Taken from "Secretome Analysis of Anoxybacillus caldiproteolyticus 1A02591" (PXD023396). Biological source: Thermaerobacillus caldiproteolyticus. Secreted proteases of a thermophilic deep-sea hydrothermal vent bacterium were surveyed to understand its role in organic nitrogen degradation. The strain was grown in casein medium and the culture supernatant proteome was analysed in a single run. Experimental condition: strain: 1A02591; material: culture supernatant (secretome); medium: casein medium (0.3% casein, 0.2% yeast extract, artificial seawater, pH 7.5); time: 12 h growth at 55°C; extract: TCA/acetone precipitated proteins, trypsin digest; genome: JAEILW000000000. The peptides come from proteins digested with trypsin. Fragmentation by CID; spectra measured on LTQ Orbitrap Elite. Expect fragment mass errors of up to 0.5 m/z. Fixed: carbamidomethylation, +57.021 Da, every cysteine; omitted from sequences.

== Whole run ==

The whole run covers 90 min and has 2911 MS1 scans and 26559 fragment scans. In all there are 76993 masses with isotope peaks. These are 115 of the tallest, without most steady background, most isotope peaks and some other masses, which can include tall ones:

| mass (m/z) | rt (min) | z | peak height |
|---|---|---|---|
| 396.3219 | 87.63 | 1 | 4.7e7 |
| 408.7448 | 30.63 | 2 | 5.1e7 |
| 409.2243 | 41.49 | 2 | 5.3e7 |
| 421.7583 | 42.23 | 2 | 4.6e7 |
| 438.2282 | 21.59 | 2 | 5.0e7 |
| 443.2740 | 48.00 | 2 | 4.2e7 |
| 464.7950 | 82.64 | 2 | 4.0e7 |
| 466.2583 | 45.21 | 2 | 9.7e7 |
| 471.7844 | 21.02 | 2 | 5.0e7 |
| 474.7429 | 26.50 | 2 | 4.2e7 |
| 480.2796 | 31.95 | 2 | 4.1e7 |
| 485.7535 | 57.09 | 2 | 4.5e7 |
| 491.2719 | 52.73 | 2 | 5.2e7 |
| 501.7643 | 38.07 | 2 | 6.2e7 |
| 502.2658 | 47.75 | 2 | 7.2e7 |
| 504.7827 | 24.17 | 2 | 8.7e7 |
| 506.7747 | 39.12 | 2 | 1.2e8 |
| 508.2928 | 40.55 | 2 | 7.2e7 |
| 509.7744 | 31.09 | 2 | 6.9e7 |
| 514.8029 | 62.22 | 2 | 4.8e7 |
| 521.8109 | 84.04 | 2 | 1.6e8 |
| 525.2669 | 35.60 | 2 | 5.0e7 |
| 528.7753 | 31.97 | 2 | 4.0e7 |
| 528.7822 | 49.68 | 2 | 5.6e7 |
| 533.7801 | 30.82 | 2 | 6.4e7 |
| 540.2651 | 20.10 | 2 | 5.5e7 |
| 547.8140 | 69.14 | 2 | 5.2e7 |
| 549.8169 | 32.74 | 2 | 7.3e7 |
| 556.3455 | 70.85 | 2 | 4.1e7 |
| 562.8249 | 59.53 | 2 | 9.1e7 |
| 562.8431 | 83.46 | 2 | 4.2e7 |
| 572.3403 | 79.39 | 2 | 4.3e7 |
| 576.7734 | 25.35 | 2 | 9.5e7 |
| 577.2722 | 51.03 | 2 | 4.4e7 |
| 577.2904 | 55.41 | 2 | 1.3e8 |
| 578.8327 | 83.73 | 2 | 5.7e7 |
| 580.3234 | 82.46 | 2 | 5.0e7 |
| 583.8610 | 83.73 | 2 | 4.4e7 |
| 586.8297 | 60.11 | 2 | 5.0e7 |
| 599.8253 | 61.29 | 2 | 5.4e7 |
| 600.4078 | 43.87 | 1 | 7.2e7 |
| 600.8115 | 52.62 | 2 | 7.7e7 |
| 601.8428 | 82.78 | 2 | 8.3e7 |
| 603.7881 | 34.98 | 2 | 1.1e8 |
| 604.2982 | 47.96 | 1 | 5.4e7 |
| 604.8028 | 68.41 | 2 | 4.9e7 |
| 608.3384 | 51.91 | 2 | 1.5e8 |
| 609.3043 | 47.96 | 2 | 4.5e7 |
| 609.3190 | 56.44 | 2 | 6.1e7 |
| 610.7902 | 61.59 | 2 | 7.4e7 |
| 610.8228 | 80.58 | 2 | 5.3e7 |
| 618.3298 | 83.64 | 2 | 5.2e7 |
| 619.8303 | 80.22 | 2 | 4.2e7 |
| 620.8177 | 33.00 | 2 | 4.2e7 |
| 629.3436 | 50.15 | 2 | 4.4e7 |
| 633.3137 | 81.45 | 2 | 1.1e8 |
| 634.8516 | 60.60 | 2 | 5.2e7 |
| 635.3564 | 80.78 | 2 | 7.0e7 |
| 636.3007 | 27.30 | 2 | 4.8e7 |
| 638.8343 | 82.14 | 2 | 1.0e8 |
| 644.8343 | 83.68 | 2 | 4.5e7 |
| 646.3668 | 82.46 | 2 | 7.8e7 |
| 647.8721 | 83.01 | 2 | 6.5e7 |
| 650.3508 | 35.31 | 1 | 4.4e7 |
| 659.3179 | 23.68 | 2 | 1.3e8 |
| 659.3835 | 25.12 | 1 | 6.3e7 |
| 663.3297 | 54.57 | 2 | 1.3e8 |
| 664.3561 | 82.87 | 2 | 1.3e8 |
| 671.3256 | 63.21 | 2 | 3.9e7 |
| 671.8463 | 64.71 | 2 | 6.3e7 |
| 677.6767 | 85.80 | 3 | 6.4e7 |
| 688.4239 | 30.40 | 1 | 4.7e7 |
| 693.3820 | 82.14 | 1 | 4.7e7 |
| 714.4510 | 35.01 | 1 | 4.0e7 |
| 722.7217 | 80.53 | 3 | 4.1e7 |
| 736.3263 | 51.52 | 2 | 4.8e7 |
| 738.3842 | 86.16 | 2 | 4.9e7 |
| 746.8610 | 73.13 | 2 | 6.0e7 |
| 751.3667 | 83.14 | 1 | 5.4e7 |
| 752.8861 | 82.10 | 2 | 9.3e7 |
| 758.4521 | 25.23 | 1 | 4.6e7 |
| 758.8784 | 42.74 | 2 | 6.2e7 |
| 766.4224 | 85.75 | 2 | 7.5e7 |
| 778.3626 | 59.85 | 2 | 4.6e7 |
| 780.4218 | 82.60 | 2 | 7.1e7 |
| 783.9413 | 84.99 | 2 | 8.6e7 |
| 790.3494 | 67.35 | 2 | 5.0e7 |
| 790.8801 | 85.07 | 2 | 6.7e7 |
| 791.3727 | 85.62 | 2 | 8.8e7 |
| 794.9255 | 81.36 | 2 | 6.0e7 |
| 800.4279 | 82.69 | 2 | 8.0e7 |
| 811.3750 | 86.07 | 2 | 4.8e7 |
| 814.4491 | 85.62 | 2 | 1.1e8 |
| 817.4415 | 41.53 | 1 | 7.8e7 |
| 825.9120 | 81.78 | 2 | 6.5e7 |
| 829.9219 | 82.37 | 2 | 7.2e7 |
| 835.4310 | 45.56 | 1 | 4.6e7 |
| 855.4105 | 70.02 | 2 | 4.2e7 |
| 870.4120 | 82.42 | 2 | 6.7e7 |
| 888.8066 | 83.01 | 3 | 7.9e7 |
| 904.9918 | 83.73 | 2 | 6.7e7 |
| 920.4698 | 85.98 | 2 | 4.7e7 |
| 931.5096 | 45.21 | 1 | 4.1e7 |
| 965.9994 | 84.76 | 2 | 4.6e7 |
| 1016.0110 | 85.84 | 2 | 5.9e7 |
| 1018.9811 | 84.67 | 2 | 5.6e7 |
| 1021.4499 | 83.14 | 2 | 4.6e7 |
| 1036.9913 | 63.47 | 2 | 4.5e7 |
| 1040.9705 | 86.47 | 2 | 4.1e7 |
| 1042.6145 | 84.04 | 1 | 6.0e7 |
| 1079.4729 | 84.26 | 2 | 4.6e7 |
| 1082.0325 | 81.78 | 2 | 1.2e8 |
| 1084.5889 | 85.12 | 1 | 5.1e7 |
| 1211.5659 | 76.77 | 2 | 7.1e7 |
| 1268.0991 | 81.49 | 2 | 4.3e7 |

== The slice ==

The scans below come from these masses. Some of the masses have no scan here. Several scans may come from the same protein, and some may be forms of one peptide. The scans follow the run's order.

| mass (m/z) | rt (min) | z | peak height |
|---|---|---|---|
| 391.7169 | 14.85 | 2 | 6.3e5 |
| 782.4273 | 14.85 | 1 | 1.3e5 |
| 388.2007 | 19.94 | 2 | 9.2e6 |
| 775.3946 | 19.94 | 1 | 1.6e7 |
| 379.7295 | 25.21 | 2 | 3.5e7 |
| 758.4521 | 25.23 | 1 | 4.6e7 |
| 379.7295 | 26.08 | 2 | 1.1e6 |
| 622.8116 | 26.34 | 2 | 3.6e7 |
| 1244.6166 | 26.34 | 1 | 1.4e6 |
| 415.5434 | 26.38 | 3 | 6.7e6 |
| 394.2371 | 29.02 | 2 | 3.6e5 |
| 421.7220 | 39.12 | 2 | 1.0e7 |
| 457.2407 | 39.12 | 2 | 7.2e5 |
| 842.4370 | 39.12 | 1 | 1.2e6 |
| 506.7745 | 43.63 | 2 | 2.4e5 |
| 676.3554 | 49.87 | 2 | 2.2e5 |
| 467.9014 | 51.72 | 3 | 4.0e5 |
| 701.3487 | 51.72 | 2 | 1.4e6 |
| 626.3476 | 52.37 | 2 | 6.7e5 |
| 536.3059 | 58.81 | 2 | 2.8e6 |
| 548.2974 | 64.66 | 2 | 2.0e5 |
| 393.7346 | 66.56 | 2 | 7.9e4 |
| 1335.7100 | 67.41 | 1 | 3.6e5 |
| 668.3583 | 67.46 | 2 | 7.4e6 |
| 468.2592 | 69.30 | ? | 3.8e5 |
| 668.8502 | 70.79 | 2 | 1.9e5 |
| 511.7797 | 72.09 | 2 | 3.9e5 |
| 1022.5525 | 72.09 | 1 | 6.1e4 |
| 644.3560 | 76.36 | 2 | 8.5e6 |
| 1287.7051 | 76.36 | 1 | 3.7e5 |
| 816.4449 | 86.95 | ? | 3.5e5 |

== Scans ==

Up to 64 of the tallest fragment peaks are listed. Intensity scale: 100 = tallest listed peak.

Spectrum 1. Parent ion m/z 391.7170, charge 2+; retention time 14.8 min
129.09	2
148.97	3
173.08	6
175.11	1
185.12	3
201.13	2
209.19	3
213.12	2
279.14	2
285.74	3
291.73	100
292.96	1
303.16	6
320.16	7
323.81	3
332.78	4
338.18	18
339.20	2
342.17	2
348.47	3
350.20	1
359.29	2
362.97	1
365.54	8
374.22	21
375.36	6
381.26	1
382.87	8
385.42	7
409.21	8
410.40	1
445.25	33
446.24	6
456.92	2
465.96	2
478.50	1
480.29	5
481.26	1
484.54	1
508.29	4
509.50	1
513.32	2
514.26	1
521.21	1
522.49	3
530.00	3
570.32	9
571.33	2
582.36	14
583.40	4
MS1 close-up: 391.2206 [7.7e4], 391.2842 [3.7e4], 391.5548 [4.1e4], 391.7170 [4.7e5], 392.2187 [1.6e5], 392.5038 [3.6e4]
Assignments: 291.73 = y_6²⁺, 445.25 = y_5, 374.22 = y_4, 338.18 = b_3, 582.36 = y_6, 409.21 = b_4, 320.16 = b_3-H2O, 173.08 = a_2, 446.24 = y_5 isotope, 303.16 = y_3, 375.36 = y_4 isotope, 480.29 = b_5, 583.40 = y_6 isotope, 410.40 = b_4 isotope, 481.26 = b_5 isotope
Interpretation: SLHAAGAR (99%)
Source protein: Enoyl-[acyl-carrier-protein] reductase [NADH] (HNR31_001721, A0A7V9Z6R3, Thermaerobacillus caldiproteolyticus)

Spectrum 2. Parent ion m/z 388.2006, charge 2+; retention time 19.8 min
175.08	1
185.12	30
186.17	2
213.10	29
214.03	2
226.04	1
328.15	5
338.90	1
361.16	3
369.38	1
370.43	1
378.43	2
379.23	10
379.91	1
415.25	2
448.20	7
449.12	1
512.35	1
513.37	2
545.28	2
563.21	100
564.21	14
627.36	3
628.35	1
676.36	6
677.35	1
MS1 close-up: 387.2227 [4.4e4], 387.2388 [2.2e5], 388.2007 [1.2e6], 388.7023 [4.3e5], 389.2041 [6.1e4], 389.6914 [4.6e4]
Assignments: 563.21 = y_5, 185.12 = a_2, 213.10 = b_2, 564.21 = y_5 isotope, 379.23 = precursor-H2O²⁺, 448.20 = y_4, 676.36 = y_6, 328.15 = b_3, 361.16 = y_3, 677.35 = y_6 isotope, 449.12 = y_4 isotope, 175.08 = y_1
Interpretation: VLDSGER (99%)
Source protein: Co-chaperonin GroES (groES, A0A7V9ZA58, Thermaerobacillus caldiproteolyticus)

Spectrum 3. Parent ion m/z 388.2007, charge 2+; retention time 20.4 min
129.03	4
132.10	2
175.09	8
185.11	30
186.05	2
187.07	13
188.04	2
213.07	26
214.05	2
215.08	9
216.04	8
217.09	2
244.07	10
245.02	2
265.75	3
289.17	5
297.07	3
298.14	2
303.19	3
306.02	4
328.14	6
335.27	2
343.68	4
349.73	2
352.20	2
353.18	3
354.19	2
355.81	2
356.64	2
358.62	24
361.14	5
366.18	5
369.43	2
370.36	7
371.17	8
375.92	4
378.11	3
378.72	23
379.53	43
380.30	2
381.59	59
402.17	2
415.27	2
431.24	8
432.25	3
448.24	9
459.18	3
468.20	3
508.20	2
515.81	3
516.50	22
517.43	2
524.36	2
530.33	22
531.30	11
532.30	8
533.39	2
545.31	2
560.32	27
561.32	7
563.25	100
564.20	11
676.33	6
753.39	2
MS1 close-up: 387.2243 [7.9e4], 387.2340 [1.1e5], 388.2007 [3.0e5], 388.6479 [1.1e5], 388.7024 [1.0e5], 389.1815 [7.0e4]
Same precursor as scan 2. The peaks in common include that scan's b_2, b_3, y_1, y_3, y_4, y_5 and y_6.
Assignments: 563.25 = y_5, 379.53 = precursor-H2O²⁺, 185.11 = a_2, 213.07 = b_2, 564.20 = y_5 isotope, 448.24 = y_4, 431.24 = y_4-NH3, 175.09 = y_1, 676.33 = y_6, 328.14 = b_3, 361.14 = y_3, 432.25 = y_4-NH3 isotope, 545.31 = y_5-H2O, 415.27 = b_4
Interpretation: VLDSGER (98%)
Source protein: Co-chaperonin GroES (groES, A0A7V9ZA58, Thermaerobacillus caldiproteolyticus)

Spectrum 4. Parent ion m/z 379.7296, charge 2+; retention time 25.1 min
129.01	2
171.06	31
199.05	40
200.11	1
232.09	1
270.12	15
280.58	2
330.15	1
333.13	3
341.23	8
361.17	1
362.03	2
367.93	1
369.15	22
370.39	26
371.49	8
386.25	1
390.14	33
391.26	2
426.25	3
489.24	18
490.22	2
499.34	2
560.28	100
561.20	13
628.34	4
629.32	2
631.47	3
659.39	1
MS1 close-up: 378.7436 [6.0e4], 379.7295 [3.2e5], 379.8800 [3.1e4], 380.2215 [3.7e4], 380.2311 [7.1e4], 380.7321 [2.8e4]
Assignments: 560.28 = y_6, 199.05 = b_2, 390.14 = y_4, 171.06 = a_2, 370.39 = precursor-H2O²⁺, 369.15 = b_4, 489.24 = y_5, 270.12 = b_3, 561.20 = y_6 isotope, 341.23 = a_4, 333.13 = y_3, 426.25 = b_5, 280.58 = y_6²⁺, 391.26 = y_4 isotope, 490.22 = y_5 isotope, 232.09 = y_2
Interpretation: VVAVGTGR (99%)
Source protein: Co-chaperonin GroES (groES, A0A7V9ZA58, Thermaerobacillus caldiproteolyticus)

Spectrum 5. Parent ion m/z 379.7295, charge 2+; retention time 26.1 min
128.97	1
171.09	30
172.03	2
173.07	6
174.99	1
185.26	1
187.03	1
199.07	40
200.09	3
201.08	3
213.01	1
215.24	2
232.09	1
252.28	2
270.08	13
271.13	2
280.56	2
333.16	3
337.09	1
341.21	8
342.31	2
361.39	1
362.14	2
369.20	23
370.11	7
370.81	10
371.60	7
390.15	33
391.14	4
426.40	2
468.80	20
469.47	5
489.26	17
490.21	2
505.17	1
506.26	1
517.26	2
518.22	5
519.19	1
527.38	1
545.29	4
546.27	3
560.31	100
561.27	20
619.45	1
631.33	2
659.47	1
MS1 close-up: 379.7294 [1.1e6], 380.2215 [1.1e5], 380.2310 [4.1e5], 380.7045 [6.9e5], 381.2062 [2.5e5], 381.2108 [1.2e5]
Same precursor as scan 4. The peaks in common include scan 4's b_2, b_3, b_4, y_3, y_4, y_5, y_6 and y_6²⁺.
Assignments: 560.31 = y_6, 199.07 = b_2, 390.15 = y_4, 171.09 = a_2, 369.20 = b_4, 561.27 = y_6 isotope, 489.26 = y_5, 270.08 = b_3, 370.81 = precursor-H2O²⁺, 341.21 = a_4, 370.11 = b_4 isotope, 391.14 = y_4 isotope, 333.16 = y_3, 490.21 = y_5 isotope, 280.56 = y_6²⁺
Interpretation: VVAVGTGR (99%)
Source protein: Co-chaperonin GroES (groES, A0A7V9ZA58, Thermaerobacillus caldiproteolyticus)

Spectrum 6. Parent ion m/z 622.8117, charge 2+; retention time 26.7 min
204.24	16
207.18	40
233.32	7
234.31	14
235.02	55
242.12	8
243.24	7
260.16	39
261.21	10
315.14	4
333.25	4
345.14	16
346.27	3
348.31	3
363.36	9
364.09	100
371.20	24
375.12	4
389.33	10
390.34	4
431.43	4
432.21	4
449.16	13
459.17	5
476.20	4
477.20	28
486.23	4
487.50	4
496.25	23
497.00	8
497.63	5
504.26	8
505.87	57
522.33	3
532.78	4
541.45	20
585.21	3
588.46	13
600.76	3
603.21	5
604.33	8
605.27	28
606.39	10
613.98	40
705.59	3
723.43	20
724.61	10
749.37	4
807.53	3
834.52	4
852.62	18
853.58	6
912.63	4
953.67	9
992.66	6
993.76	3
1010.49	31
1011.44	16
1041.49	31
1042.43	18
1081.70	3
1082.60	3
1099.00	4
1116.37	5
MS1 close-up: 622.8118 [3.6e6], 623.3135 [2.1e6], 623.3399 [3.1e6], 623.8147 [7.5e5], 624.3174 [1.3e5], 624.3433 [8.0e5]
Assignments: 505.87 = y_9²⁺, 235.02 = b_2, 207.18 = a_2, 613.98 = precursor-H2O²⁺, 1041.49 = b_9, 1010.49 = y_9, 477.20 = y_8²⁺, 496.25 = y_4, 541.45 = y_10²⁺, 723.43 = y_6, 1042.43 = b_9 isotope, 852.62 = y_7, 204.24 = y_2, 1011.44 = y_9 isotope, 724.61 = y_6 isotope, 953.67 = y_8, 504.26 = b_5-H2O, 497.00 = y_9-H2O²⁺, 853.58 = y_7 isotope, 603.21 = b_6-H2O, 333.25 = y_3, 315.14 = y_3-H2O, 834.52 = y_7-H2O, 749.37 = b_7, 1081.70 = y_10, 522.33 = b_5
Interpretation: YAGTEVKYEGK (99%)
Source protein: Co-chaperonin GroES (groES, A0A7V9ZA58, Thermaerobacillus caldiproteolyticus)

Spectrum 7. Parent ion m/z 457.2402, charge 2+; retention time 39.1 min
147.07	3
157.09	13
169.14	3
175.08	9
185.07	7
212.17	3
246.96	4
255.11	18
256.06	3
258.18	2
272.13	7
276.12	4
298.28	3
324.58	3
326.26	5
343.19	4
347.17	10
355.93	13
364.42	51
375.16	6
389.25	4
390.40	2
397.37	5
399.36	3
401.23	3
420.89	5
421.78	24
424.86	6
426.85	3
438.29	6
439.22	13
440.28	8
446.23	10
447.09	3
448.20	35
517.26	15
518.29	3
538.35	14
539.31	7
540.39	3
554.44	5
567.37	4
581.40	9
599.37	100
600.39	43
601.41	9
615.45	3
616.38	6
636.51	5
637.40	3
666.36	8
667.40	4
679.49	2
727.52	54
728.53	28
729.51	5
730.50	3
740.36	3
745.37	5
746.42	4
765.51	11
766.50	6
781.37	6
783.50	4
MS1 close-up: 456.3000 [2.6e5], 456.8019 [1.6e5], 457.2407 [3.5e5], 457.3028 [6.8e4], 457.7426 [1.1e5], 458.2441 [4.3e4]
Assignments: 364.42 = y_7-H2O²⁺, 448.20 = precursor-H2O²⁺, 421.78 = y_8²⁺, 517.26 = y_5, 157.09 = y_1-H2O, 347.17 = y_3, 446.23 = y_4, 175.08 = y_1, 272.13 = y_2-H2O, 616.38 = y_6, 745.37 = y_7, 567.37 = b_6, 298.28 = b_3, 518.29 = y_5 isotope, 447.09 = y_4 isotope, 169.14 = b_2
Interpretation: APEVAVGDR (99%)
Source protein: Co-chaperonin GroES (groES, A0A7V9ZA58, Thermaerobacillus caldiproteolyticus)

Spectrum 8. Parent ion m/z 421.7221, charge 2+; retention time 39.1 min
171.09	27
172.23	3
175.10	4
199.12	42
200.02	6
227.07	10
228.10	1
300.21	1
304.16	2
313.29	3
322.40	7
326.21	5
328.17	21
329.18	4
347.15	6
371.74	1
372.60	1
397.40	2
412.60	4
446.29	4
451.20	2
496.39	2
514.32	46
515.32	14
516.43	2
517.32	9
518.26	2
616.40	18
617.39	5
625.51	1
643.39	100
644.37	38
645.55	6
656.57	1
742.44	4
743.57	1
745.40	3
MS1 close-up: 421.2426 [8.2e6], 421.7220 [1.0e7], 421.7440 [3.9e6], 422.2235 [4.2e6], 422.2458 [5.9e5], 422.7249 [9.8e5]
Against scan 7, the neutral mass is about 71.04 Da lighter. The two peak together, so the shorter may have broken off the longer in the ion source. Shared peaks include that scan's y_1, y_3, y_4, y_5, y_6 and y_7. Moved by the same mass: that scan's b_3 to 227.07 (b_2 here), b_6 to 496.39 (b_5 here).
Assignments: 199.12 = a_2, 616.40 = y_6, 227.07 = b_2, 517.32 = y_5, 347.15 = y_3, 617.39 = y_6 isotope, 326.21 = b_3, 446.29 = y_4, 175.10 = y_1, 745.40 = y_7, 496.39 = b_5, 518.26 = y_5 isotope
Interpretation: PEVAVGDR (99%)
Source protein: Co-chaperonin GroES (groES, A0A7V9ZA58, Thermaerobacillus caldiproteolyticus)

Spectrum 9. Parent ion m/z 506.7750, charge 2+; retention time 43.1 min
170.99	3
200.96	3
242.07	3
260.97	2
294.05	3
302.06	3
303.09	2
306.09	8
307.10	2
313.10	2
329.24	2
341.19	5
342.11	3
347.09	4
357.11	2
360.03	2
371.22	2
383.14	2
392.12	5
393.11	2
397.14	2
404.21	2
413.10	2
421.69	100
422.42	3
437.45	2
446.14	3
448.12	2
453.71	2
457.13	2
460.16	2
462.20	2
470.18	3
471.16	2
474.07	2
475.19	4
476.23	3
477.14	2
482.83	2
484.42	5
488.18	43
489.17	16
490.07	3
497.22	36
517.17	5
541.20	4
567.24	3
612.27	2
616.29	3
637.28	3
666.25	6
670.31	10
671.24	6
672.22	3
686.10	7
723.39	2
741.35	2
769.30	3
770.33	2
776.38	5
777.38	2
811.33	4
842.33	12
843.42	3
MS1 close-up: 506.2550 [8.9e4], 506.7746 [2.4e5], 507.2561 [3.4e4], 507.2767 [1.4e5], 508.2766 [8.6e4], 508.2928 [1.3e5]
Compared with scan 7, this peptide measures about 99.07 Da heavier. Shared peaks include scan 7's y_3, y_4, y_5, y_6 and y_8²⁺. Moved by the same mass: scan 7's b_6 to 666.25 (b_7 here).
Assignments: 421.69 = y_8²⁺, 842.33 = y_8, 666.25 = b_7, 517.17 = y_5, 347.09 = y_3, 616.29 = y_6, 567.24 = b_6, 446.14 = y_4, 843.42 = y_8 isotope, 170.99 = b_2, 457.13 = y_9²⁺, 723.39 = b_8
Interpretation: VAPEVAVGDR (99%)
Source protein: Co-chaperonin GroES (groES, A0A7V9ZA58, Thermaerobacillus caldiproteolyticus)

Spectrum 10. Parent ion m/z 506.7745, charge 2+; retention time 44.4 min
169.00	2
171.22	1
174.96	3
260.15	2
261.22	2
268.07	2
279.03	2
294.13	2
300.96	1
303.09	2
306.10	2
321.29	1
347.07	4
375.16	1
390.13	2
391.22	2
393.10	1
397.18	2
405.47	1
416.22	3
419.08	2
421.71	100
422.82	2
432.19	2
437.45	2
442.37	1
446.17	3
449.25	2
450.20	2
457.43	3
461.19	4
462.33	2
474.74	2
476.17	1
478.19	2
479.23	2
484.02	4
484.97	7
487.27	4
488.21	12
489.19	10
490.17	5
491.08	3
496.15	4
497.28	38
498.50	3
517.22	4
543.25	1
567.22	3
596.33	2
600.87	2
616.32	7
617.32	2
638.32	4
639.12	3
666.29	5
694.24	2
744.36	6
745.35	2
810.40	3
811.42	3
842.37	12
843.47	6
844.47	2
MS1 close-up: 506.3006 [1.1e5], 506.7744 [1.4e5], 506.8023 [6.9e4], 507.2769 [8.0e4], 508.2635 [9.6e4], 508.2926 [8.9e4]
Same precursor as scan 9. Recurring here: that scan's b_6, b_7, y_3, y_4, y_5, y_6, y_8 and y_8²⁺.
Assignments: 421.71 = y_8²⁺, 497.28 = precursor-H2O²⁺, 842.37 = y_8, 616.32 = y_6, 843.47 = y_8 isotope, 666.29 = b_7, 517.22 = y_5, 496.15 = b_5, 638.32 = a_7, 347.07 = y_3, 446.17 = y_4, 174.96 = y_1, 567.22 = b_6, 810.40 = a_9, 617.32 = y_6 isotope
Interpretation: VAPEVAVGDR (99%)
Source protein: Co-chaperonin GroES (groES, A0A7V9ZA58, Thermaerobacillus caldiproteolyticus)

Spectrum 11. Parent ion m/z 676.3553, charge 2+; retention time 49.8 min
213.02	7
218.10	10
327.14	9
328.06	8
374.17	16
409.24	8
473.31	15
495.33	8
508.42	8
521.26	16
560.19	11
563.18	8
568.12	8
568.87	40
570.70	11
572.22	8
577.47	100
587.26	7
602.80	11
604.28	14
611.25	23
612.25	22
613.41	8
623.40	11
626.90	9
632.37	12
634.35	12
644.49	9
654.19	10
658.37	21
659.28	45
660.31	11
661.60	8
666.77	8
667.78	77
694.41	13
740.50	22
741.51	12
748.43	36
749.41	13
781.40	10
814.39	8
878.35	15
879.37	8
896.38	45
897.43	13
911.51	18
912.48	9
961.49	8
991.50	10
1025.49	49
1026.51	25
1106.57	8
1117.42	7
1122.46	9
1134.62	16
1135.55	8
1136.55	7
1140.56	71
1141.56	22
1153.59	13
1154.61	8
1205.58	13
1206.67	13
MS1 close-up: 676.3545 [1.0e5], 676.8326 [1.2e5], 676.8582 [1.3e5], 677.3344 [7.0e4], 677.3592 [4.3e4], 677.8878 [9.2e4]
Assignments: 577.47 = y_10²⁺, 1025.49 = y_9, 748.43 = y_7, 1026.51 = y_9 isotope, 911.51 = y_8, 374.17 = y_4, 521.26 = y_5, 1134.62 = b_10, 604.28 = b_5, 749.41 = y_7 isotope, 1205.58 = b_11, 1153.59 = y_10, 634.35 = y_6, 218.10 = y_2, 626.90 = y_11²⁺, 327.14 = b_3, 912.48 = y_8 isotope, 1135.55 = b_10 isotope, 1154.61 = y_10 isotope, 814.39 = b_7-NH3, 961.49 = b_8-NH3, 1106.57 = a_10, 1117.42 = b_10-NH3, 587.26 = b_5-NH3
Interpretation: VVQNYNIM[+15.9949]GVAK (99%)
Source protein: Enoyl-[acyl-carrier-protein] reductase [NADH] (HNR31_001721, A0A7V9Z6R3, Thermaerobacillus caldiproteolyticus)

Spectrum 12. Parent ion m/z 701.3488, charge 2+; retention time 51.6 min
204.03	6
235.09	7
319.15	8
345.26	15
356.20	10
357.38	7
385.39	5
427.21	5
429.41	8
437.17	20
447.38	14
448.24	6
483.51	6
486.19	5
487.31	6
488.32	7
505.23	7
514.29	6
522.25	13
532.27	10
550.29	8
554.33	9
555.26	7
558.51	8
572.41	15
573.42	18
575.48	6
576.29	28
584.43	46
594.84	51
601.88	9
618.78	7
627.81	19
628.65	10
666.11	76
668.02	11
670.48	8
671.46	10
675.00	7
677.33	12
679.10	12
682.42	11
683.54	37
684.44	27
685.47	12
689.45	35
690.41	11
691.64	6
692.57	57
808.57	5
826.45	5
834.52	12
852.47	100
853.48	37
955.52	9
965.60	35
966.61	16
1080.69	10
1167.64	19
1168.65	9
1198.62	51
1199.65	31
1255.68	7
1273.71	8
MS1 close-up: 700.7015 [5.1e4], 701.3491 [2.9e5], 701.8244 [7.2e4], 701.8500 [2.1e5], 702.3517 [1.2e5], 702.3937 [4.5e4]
Assignments: 852.47 = y_7, 692.57 = precursor-H2O²⁺, 1198.62 = b_10, 584.43 = y_10²⁺, 853.48 = y_7 isotope, 965.60 = y_8, 689.45 = y_6, 1199.65 = b_10 isotope, 576.29 = y_5, 437.17 = b_4, 627.81 = y_11²⁺, 1167.64 = y_10, 966.61 = y_8 isotope, 345.26 = y_6²⁺, 447.38 = y_4, 522.25 = a_5, 834.52 = y_7-H2O, 690.41 = y_6 isotope, 671.46 = y_6-H2O, 532.27 = b_5-H2O, 1080.69 = y_9, 1168.65 = y_10 isotope, 955.52 = b_8, 319.15 = y_3, 550.29 = b_5, 429.41 = y_4-H2O, 235.09 = b_2, 1255.68 = b_11, 483.51 = y_8²⁺, 575.48 = y_10-H2O²⁺, 204.03 = y_2, 826.45 = b_7, 808.57 = b_7-H2O
Interpretation: FSSDIYLEKDGK (99%)
Source protein: Catabolite repression HPr-like protein (HNR31_002522, A0A7V9Z7Y8, Thermaerobacillus caldiproteolyticus)

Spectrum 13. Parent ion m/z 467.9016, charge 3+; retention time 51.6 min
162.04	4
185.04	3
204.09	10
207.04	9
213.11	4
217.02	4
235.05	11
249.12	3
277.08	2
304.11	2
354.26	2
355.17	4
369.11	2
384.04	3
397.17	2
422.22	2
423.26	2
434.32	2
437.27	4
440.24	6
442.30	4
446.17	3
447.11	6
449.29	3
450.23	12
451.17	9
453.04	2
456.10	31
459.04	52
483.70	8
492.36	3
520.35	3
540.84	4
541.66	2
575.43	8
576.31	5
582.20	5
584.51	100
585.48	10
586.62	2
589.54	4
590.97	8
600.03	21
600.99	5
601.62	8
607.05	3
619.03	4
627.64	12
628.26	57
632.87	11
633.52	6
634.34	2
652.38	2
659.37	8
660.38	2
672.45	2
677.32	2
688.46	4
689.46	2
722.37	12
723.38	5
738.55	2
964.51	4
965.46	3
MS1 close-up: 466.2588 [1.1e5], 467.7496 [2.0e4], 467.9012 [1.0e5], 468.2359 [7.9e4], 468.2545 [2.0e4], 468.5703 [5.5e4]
Same neutral mass as scan 12, in a different charge state and at about the same time. Shared peaks include that scan's b_2, b_4, y_2, y_4, y_8²⁺, y_10²⁺ and y_11²⁺.
Assignments: 584.51 = y_10²⁺, 600.03 = b_10²⁺, 627.64 = y_11²⁺, 235.05 = b_2, 204.09 = y_2, 207.04 = a_2, 575.43 = y_10-H2O²⁺, 483.70 = y_8²⁺, 447.11 = y_4, 217.02 = b_2-H2O, 540.84 = y_9²⁺, 437.27 = b_4, 304.11 = b_3-H2O
Interpretation: FSSDIYLEKDGK (99%)
Source protein: Catabolite repression HPr-like protein (HNR31_002522, A0A7V9Z7Y8, Thermaerobacillus caldiproteolyticus)

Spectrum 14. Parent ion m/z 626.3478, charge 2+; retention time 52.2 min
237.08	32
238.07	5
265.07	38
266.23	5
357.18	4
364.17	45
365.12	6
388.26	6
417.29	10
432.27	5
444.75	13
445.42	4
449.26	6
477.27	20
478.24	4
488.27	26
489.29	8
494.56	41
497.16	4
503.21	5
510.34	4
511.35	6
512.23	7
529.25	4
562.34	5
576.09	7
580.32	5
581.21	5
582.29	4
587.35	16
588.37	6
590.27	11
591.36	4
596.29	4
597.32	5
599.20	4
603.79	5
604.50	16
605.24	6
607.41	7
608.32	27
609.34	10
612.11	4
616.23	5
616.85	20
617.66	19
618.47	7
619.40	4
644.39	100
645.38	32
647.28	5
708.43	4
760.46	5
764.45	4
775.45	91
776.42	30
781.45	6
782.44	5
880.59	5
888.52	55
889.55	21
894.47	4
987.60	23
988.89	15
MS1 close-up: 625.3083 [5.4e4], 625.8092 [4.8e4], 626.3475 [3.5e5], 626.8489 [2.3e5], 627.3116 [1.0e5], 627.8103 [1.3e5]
Assignments: 644.39 = y_6, 775.45 = y_7, 888.52 = y_8, 364.17 = b_3, 494.56 = y_9²⁺, 265.07 = b_2, 237.08 = a_2, 645.38 = y_6 isotope, 776.42 = y_7 isotope, 608.32 = b_5, 488.27 = y_4, 987.60 = y_9, 889.55 = y_8 isotope, 477.27 = b_4, 587.35 = y_5, 444.75 = y_8²⁺, 590.27 = b_5-H2O, 417.29 = y_3, 609.34 = b_5 isotope, 489.29 = y_4 isotope, 388.26 = y_7²⁺, 449.26 = a_4, 588.37 = y_5 isotope, 365.12 = b_3 isotope, 647.28 = b_6-H2O, 580.32 = a_5, 478.24 = b_4 isotope, 764.45 = b_7, 591.36 = b_5-H2O isotope
Interpretation: TYVIMGVANKR (99%)
Source protein: Enoyl-[acyl-carrier-protein] reductase [NADH] (HNR31_001721, A0A7V9Z6R3, Thermaerobacillus caldiproteolyticus)

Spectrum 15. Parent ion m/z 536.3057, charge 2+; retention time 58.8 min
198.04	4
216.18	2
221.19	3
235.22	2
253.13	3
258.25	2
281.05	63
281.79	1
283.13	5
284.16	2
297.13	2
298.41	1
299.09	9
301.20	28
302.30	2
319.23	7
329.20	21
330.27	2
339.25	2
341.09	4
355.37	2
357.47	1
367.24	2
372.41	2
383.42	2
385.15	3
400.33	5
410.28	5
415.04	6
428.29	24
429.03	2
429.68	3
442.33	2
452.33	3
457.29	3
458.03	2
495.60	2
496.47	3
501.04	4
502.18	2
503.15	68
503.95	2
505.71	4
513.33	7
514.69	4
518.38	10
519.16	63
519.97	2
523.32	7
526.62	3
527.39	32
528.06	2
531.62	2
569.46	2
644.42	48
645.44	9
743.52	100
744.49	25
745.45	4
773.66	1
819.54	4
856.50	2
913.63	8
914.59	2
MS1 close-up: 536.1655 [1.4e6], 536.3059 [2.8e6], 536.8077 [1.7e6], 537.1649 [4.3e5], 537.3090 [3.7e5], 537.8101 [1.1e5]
Assignments: 743.52 = y_7, 644.42 = y_6, 527.39 = precursor-H2O²⁺, 301.20 = a_4 or y_3-H2O, 744.49 = y_7 isotope, 428.29 = b_5, 329.20 = b_4, 645.44 = y_6 isotope, 913.63 = y_9, 319.23 = y_3, 523.32 = b_6-H2O, 513.33 = y_5-H2O, 400.33 = a_5, 410.28 = b_5-H2O, 198.04 = b_3-H2O, 457.29 = y_9²⁺, 856.50 = y_8, 914.59 = y_9 isotope, 216.18 = b_3
Interpretation: ASGIVLPDTAK (99%)
Source protein: Co-chaperonin GroES (groES, A0A7V9ZA58, Thermaerobacillus caldiproteolyticus)

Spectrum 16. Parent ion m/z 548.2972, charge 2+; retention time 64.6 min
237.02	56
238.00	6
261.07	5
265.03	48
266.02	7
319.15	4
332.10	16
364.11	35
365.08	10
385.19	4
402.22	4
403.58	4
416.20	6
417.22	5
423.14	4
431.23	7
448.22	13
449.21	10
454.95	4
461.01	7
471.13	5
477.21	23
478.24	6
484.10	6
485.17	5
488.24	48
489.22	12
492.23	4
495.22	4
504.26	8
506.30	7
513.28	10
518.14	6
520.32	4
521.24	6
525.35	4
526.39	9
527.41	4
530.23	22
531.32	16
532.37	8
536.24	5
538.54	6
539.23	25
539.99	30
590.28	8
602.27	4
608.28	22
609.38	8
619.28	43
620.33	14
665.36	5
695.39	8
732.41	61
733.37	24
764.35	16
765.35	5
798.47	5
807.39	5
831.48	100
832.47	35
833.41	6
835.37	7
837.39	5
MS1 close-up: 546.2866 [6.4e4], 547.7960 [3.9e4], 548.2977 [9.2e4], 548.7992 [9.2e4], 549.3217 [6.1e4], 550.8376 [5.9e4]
Against scan 14, this peptide measures about 156.10 Da lighter. Recurring here: that scan's b_2, b_3, b_4, b_5 and b_7. Shifted by that mass: scan 14's y_3 to 261.07 (y_2 here), y_4 to 332.10 (y_3 here), y_5 to 431.23 (y_4 here), y_6 to 488.24 (y_5 here), y_7 to 619.28 (y_6 here).
Assignments: 831.48 = y_8, 732.41 = y_7, 237.02 = a_2, 488.24 = y_5, 265.03 = b_2, 619.28 = y_6, 364.11 = b_3, 832.47 = y_8 isotope, 539.23 = precursor-H2O²⁺, 733.37 = y_7 isotope, 477.21 = b_4, 608.28 = b_5, 332.10 = y_3, 764.35 = b_7, 620.33 = y_6 isotope, 489.22 = y_5 isotope, 365.08 = b_3 isotope, 590.28 = b_5-H2O, 609.38 = b_5 isotope, 431.23 = y_4, 835.37 = b_8, 478.24 = b_4 isotope, 416.20 = y_8²⁺, 765.35 = b_7 isotope, 261.07 = y_2, 807.39 = a_8, 665.36 = b_6, 602.27 = y_6-NH3
Interpretation: TYVIMGVANK (99%)
Source protein: Enoyl-[acyl-carrier-protein] reductase [NADH] (HNR31_001721, A0A7V9Z6R3, Thermaerobacillus caldiproteolyticus)

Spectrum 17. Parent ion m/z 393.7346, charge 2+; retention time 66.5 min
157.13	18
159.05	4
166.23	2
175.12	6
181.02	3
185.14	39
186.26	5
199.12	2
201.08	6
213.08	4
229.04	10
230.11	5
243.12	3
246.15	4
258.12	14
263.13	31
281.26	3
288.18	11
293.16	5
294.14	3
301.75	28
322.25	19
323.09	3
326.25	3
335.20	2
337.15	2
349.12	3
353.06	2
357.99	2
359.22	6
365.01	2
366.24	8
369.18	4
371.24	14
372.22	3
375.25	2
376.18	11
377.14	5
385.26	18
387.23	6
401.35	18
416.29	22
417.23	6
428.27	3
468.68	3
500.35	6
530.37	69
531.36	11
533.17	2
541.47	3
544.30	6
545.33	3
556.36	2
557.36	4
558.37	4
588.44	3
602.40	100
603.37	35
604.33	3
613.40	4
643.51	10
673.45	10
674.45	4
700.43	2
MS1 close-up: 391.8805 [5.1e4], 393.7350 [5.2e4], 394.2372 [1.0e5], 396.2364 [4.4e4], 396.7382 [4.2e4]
Assignments: 602.40 = y_5, 185.14 = b_2, 603.37 = y_5 isotope, 301.75 = y_5²⁺, 416.29 = y_4, 157.13 = a_2 or y_1-H2O, 371.24 = b_3, 673.45 = y_6, 359.22 = y_3, 175.12 = y_1, 417.23 = y_4 isotope, 159.05 = imm. W, 674.45 = y_6 isotope, 246.15 = y_2, 541.47 = b_5, 428.27 = b_4, 372.22 = b_3 isotope
Interpretation: IAWGIAR (99%)
Source protein: Enoyl-[acyl-carrier-protein] reductase [NADH] (HNR31_001721, A0A7V9Z6R3, Thermaerobacillus caldiproteolyticus)

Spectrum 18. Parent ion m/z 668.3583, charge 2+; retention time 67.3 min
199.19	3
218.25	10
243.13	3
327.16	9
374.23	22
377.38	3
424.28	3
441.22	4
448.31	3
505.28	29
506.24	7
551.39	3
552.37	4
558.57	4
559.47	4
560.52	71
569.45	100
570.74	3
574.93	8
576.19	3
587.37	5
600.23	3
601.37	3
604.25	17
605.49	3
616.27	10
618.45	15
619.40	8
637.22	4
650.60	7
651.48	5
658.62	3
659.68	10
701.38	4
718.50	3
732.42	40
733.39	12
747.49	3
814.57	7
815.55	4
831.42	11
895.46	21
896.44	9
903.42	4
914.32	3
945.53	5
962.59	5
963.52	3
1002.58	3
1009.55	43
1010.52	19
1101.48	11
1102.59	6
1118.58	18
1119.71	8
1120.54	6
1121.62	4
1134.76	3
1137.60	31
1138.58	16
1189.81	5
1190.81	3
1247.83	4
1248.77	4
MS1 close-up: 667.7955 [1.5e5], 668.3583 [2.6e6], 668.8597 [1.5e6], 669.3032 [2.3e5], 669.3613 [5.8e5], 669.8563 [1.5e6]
Compared with scan 11, the neutral mass is about 15.99 Da lighter. The peaks in common include that scan's b_3, b_5, y_2 and y_4. Moved by the same mass: scan 11's b_10 to 1118.58, y_5 to 505.28, y_6 to 618.45, y_7 to 732.42, y_8 to 895.46.
Assignments: 569.45 = y_10²⁺, 1009.55 = y_9, 732.42 = y_7, 1137.60 = y_10, 505.28 = y_5, 374.23 = y_4, 895.46 = y_8, 1010.52 = y_9 isotope, 1118.58 = b_10, 604.25 = b_5, 1138.58 = y_10 isotope, 618.45 = y_6, 733.39 = y_7 isotope, 831.42 = b_7, 1101.48 = b_10-NH3, 218.25 = y_2, 659.68 = precursor-H2O²⁺, 896.44 = y_8 isotope, 327.16 = b_3, 1119.71 = b_10 isotope, 619.40 = y_6 isotope, 506.24 = y_5 isotope, 1102.59 = b_10-NH3 isotope, 962.59 = b_8, 945.53 = b_8-NH3, 587.37 = b_5-NH3, 701.38 = b_6-NH3, 441.22 = b_4, 601.37 = y_6-NH3, 199.19 = b_2, 1002.58 = b_9-NH3, 718.50 = b_6, 963.52 = b_8 isotope, 448.31 = y_8²⁺, 424.28 = b_4-NH3
Interpretation: VVQNYNIMGVAK (99%)
Source protein: Enoyl-[acyl-carrier-protein] reductase [NADH] (HNR31_001721, A0A7V9Z6R3, Thermaerobacillus caldiproteolyticus)

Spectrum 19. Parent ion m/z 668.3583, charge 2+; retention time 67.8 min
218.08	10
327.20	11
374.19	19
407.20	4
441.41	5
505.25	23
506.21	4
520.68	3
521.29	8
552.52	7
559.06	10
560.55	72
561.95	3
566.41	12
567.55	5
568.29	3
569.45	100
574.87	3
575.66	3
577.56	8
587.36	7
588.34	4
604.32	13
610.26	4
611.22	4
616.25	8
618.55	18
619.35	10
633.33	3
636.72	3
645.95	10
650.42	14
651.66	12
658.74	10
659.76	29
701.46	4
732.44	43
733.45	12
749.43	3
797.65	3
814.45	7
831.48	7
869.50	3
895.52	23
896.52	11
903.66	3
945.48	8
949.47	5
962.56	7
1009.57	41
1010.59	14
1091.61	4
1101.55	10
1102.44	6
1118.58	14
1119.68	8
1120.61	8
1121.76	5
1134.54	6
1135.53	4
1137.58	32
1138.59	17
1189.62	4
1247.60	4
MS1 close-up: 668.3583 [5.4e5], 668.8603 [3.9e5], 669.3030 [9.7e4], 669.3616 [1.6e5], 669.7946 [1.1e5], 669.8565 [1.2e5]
The same precursor as scan 18. Recurring here: scan 18's y_2, y_4, y_5, y_7, y_8, y_9, y_10 and y_10²⁺.
Assignments: 569.45 = y_10²⁺, 732.44 = y_7, 1009.57 = y_9, 1137.58 = y_10, 505.25 = y_5, 895.52 = y_8, 374.19 = y_4, 618.55 = y_6 or y_11²⁺, 1138.59 = y_10 isotope, 1010.59 = y_9 isotope, 1118.58 = b_10, 604.32 = b_5, 733.45 = y_7 isotope, 896.52 = y_8 isotope, 327.20 = b_3, 218.08 = y_2, 1101.55 = b_10-NH3, 1120.61 = y_10-NH3, 1119.68 = b_10 isotope, 945.48 = b_8-NH3, 831.48 = b_7, 587.36 = b_5-NH3, 814.45 = b_7-NH3, 962.56 = b_8, 1102.44 = b_10-NH3 isotope, 1121.76 = y_10-NH3 isotope, 506.21 = y_5 isotope, 701.46 = b_6-NH3, 1189.62 = b_11, 588.34 = b_5-NH3 isotope
Interpretation: VVQNYNIMGVAK (99%)
Source protein: Enoyl-[acyl-carrier-protein] reductase [NADH] (HNR31_001721, A0A7V9Z6R3, Thermaerobacillus caldiproteolyticus)

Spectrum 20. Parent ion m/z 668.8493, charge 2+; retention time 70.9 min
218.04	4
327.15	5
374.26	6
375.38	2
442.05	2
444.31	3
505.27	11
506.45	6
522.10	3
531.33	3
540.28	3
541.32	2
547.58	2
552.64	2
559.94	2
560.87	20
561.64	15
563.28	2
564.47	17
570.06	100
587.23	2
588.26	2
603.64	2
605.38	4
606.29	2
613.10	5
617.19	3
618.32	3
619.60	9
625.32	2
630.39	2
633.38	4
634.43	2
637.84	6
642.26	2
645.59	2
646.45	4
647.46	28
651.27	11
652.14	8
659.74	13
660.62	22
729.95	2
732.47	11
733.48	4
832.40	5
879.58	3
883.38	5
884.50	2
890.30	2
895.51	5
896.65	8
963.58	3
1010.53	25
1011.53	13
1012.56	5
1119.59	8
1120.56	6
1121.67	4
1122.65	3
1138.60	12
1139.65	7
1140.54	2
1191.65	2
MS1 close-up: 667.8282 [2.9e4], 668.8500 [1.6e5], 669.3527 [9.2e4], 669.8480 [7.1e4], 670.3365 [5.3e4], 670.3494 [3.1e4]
Against scan 18, this peptide measures about 0.98 Da heavier. Shared peaks include scan 18's b_3, y_2, y_4, y_5, y_6, y_7 and y_8.
Assignments: 570.06 = y_10²⁺, 1010.53 = y_9, 1011.53 = y_9 isotope, 659.74 = precursor-H2O²⁺, 1138.60 = y_10, 732.47 = y_7, 505.27 = y_5, 619.60 = y_11²⁺, 1119.59 = b_10, 1139.65 = y_10 isotope, 374.26 = y_4, 895.51 = y_8, 327.15 = b_3, 832.40 = b_7, 605.38 = b_5, 218.04 = y_2, 733.48 = y_7 isotope, 618.32 = y_6, 963.58 = b_8, 606.29 = b_5 isotope, 588.26 = b_5-NH3, 375.38 = y_4 isotope
Interpretation: VVQN[+0.9840]YNIMGVAK (98%)
Source protein: Enoyl-[acyl-carrier-protein] reductase [NADH] (HNR31_001721, A0A7V9Z6R3, Thermaerobacillus caldiproteolyticus)

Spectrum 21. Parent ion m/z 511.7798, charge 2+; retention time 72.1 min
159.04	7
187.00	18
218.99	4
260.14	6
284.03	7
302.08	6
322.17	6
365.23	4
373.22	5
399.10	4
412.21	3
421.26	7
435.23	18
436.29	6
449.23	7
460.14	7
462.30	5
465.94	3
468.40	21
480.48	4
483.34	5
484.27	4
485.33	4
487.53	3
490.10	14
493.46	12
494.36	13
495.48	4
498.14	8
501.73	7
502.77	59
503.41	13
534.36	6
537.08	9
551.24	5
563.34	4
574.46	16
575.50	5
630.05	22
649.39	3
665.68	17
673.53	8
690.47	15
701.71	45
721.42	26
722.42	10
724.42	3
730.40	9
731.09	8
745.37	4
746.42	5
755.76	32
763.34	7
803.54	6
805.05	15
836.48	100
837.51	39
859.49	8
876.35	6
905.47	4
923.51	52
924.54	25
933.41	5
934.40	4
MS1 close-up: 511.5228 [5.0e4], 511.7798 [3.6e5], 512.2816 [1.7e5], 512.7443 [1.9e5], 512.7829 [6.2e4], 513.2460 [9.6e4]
Assignments: 836.48 = y_7, 502.77 = precursor-H2O²⁺, 923.51 = y_8, 837.51 = y_7 isotope, 721.42 = y_6, 924.54 = y_8 isotope, 187.00 = b_2, 574.46 = y_5, 722.42 = y_6 isotope, 859.49 = b_8-NH3, 159.04 = a_2, 449.23 = b_4, 763.34 = b_7, 421.26 = a_4, 260.14 = y_2, 302.08 = b_3, 373.22 = y_3, 462.30 = y_8²⁺, 575.50 = y_5 isotope, 746.42 = b_7-NH3, 905.47 = y_8-H2O, 745.37 = b_7-H2O, 563.34 = b_5
Interpretation: VSDFNSILK (99%)
Source protein: Enoyl-[acyl-carrier-protein] reductase [NADH] (HNR31_001721, A0A7V9Z6R3, Thermaerobacillus caldiproteolyticus)

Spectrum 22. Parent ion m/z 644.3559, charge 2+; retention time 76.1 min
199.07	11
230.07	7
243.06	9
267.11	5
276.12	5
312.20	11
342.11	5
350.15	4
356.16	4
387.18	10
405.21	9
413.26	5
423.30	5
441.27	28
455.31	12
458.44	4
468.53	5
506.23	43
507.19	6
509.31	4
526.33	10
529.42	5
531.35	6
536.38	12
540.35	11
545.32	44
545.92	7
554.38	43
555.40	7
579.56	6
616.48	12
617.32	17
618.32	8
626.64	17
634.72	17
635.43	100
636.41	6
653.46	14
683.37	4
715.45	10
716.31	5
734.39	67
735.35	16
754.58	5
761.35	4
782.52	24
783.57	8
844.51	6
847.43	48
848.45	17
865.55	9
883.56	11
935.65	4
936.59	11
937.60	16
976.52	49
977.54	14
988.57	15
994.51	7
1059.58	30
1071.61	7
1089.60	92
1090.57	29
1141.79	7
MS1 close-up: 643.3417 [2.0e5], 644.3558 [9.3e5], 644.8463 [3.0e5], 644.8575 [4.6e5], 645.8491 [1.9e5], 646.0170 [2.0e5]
Assignments: 1089.60 = y_9, 734.39 = y_6, 976.52 = y_8, 847.43 = y_7, 545.32 = y_9²⁺, 554.38 = b_5, 506.23 = y_4, 1090.57 = y_9 isotope, 441.27 = b_4, 782.52 = b_7, 617.32 = y_5-H2O, 848.45 = y_7 isotope, 735.35 = y_6 isotope, 977.54 = y_8 isotope, 653.46 = b_6, 536.38 = b_5-H2O, 199.07 = b_2, 312.20 = b_3, 883.56 = b_8, 387.18 = y_3-H2O, 865.55 = b_8-H2O, 405.21 = y_3, 783.57 = b_7 isotope, 555.40 = b_5 isotope, 994.51 = b_9-H2O, 1071.61 = y_9-H2O, 507.19 = y_4 isotope, 423.30 = b_4-H2O, 276.12 = y_2, 754.58 = a_7, 413.26 = a_4
Interpretation: VVIELVETEEK (99%)
Source protein: Co-chaperonin GroES (groES, A0A7V9ZA58, Thermaerobacillus caldiproteolyticus)

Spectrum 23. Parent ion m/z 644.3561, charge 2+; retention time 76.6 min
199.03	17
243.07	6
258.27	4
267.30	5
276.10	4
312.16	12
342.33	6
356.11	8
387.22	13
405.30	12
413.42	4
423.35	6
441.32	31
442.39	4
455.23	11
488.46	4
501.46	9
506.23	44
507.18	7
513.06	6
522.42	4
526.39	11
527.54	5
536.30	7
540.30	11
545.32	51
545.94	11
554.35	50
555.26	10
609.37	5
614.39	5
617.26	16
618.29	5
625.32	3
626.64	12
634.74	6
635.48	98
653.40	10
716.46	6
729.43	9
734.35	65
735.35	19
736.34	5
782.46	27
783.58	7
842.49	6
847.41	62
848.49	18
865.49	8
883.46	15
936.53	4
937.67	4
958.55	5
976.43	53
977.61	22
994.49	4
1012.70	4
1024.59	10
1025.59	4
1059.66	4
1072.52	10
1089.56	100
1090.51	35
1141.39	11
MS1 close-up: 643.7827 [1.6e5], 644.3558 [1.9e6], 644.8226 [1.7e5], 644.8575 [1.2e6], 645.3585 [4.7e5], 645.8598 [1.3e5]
Same precursor as scan 22. The peaks in common include that scan's y_2, y_3, y_4, y_6, y_7, y_8, y_9 and y_9²⁺.
Assignments: 1089.56 = y_9, 635.48 = precursor-H2O²⁺, 734.35 = y_6, 847.41 = y_7, 976.43 = y_8, 545.32 = y_9²⁺, 554.35 = b_5, 506.23 = y_4, 1090.51 = y_9 isotope, 441.32 = b_4, 782.46 = b_7, 977.61 = y_8 isotope, 735.35 = y_6 isotope, 848.49 = y_7 isotope, 199.03 = b_2, 617.26 = y_5-H2O, 883.46 = b_8, 387.22 = y_3-H2O, 405.30 = y_3, 312.16 = b_3, 526.39 = a_5, 653.40 = b_6, 555.26 = b_5 isotope, 1072.52 = y_9-NH3, 865.49 = b_8-H2O, 507.18 = y_4 isotope, 536.30 = b_5-H2O, 783.58 = b_7 isotope, 423.35 = b_4-H2O, 716.46 = y_6-H2O, 958.55 = y_8-H2O, 442.39 = b_4 isotope, 276.10 = y_2, 994.49 = b_9-H2O
Interpretation: VVIELVETEEK (99%)
Source protein: Co-chaperonin GroES (groES, A0A7V9ZA58, Thermaerobacillus caldiproteolyticus)

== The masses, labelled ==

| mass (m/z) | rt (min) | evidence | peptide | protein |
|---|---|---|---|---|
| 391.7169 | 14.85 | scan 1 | SLHAAGAR | Enoyl-[acyl-carrier-protein] reductase [NADH] (A0A7V9Z6R3) |
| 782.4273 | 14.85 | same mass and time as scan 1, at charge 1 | SLHAAGAR | Enoyl-[acyl-carrier-protein] reductase [NADH] (A0A7V9Z6R3) |
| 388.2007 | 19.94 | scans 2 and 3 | VLDSGER | groES |
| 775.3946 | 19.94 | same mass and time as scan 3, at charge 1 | VLDSGER | groES |
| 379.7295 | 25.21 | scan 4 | VVAVGTGR | groES |
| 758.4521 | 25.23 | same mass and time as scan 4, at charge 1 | VVAVGTGR | groES |
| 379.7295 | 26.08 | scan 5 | VVAVGTGR | groES |
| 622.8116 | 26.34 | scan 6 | YAGTEVKYEGK | groES |
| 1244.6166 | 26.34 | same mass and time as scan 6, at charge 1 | YAGTEVKYEGK | groES |
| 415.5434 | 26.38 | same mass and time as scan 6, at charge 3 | YAGTEVKYEGK | groES |
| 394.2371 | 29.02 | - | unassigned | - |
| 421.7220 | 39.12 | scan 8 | PEVAVGDR | groES |
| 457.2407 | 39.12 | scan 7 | APEVAVGDR | groES |
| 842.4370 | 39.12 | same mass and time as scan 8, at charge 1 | PEVAVGDR | groES |
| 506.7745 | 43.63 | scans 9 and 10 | VAPEVAVGDR | groES |
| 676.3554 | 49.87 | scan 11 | VVQNYNIM[+15.9949]GVAK | Enoyl-[acyl-carrier-protein] reductase [NADH] (A0A7V9Z6R3) |
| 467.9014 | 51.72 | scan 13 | FSSDIYLEKDGK | Catabolite repression HPr-like protein (A0A7V9Z7Y8) |
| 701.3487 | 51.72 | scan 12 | FSSDIYLEKDGK | Catabolite repression HPr-like protein (A0A7V9Z7Y8) |
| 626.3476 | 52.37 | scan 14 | TYVIMGVANKR | Enoyl-[acyl-carrier-protein] reductase [NADH] (A0A7V9Z6R3) |
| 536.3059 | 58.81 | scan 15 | ASGIVLPDTAK | groES |
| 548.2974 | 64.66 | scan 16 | TYVIMGVANK | Enoyl-[acyl-carrier-protein] reductase [NADH] (A0A7V9Z6R3) |
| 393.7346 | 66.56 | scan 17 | IAWGIAR | Enoyl-[acyl-carrier-protein] reductase [NADH] (A0A7V9Z6R3) |
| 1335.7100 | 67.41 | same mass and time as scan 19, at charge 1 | VVQNYNIMGVAK | Enoyl-[acyl-carrier-protein] reductase [NADH] (A0A7V9Z6R3) |
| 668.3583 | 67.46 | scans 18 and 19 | VVQNYNIMGVAK | Enoyl-[acyl-carrier-protein] reductase [NADH] (A0A7V9Z6R3) |
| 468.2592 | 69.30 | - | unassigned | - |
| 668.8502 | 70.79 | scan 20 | VVQN[+0.9840]YNIMGVAK | Enoyl-[acyl-carrier-protein] reductase [NADH] (A0A7V9Z6R3) |
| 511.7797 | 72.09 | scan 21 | VSDFNSILK | Enoyl-[acyl-carrier-protein] reductase [NADH] (A0A7V9Z6R3) |
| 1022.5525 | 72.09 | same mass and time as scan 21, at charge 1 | VSDFNSILK | Enoyl-[acyl-carrier-protein] reductase [NADH] (A0A7V9Z6R3) |
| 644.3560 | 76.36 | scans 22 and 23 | VVIELVETEEK | groES |
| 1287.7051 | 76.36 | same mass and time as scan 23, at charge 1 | VVIELVETEEK | groES |
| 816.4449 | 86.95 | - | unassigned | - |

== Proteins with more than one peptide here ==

- Scans 1, 11, 14, 16, 17, 18, 19, 20 and 21: 6 peptides of Enoyl-[acyl-carrier-protein] reductase [NADH] (HNR31_001721, A0A7V9Z6R3, Thermaerobacillus caldiproteolyticus). These scans cover residues 9-19, 21-35, 154-165 and 202-210 of its 258 residues.
- Scans 2, 3, 4, 5, 6, 7, 8, 9, 10, 15, 22 and 23: 8 peptides of Co-chaperonin GroES (groES, A0A7V9ZA58, Thermaerobacillus caldiproteolyticus). These scans cover residues 9-19, 21-31, 39-63 and 69-79 of its 94 residues.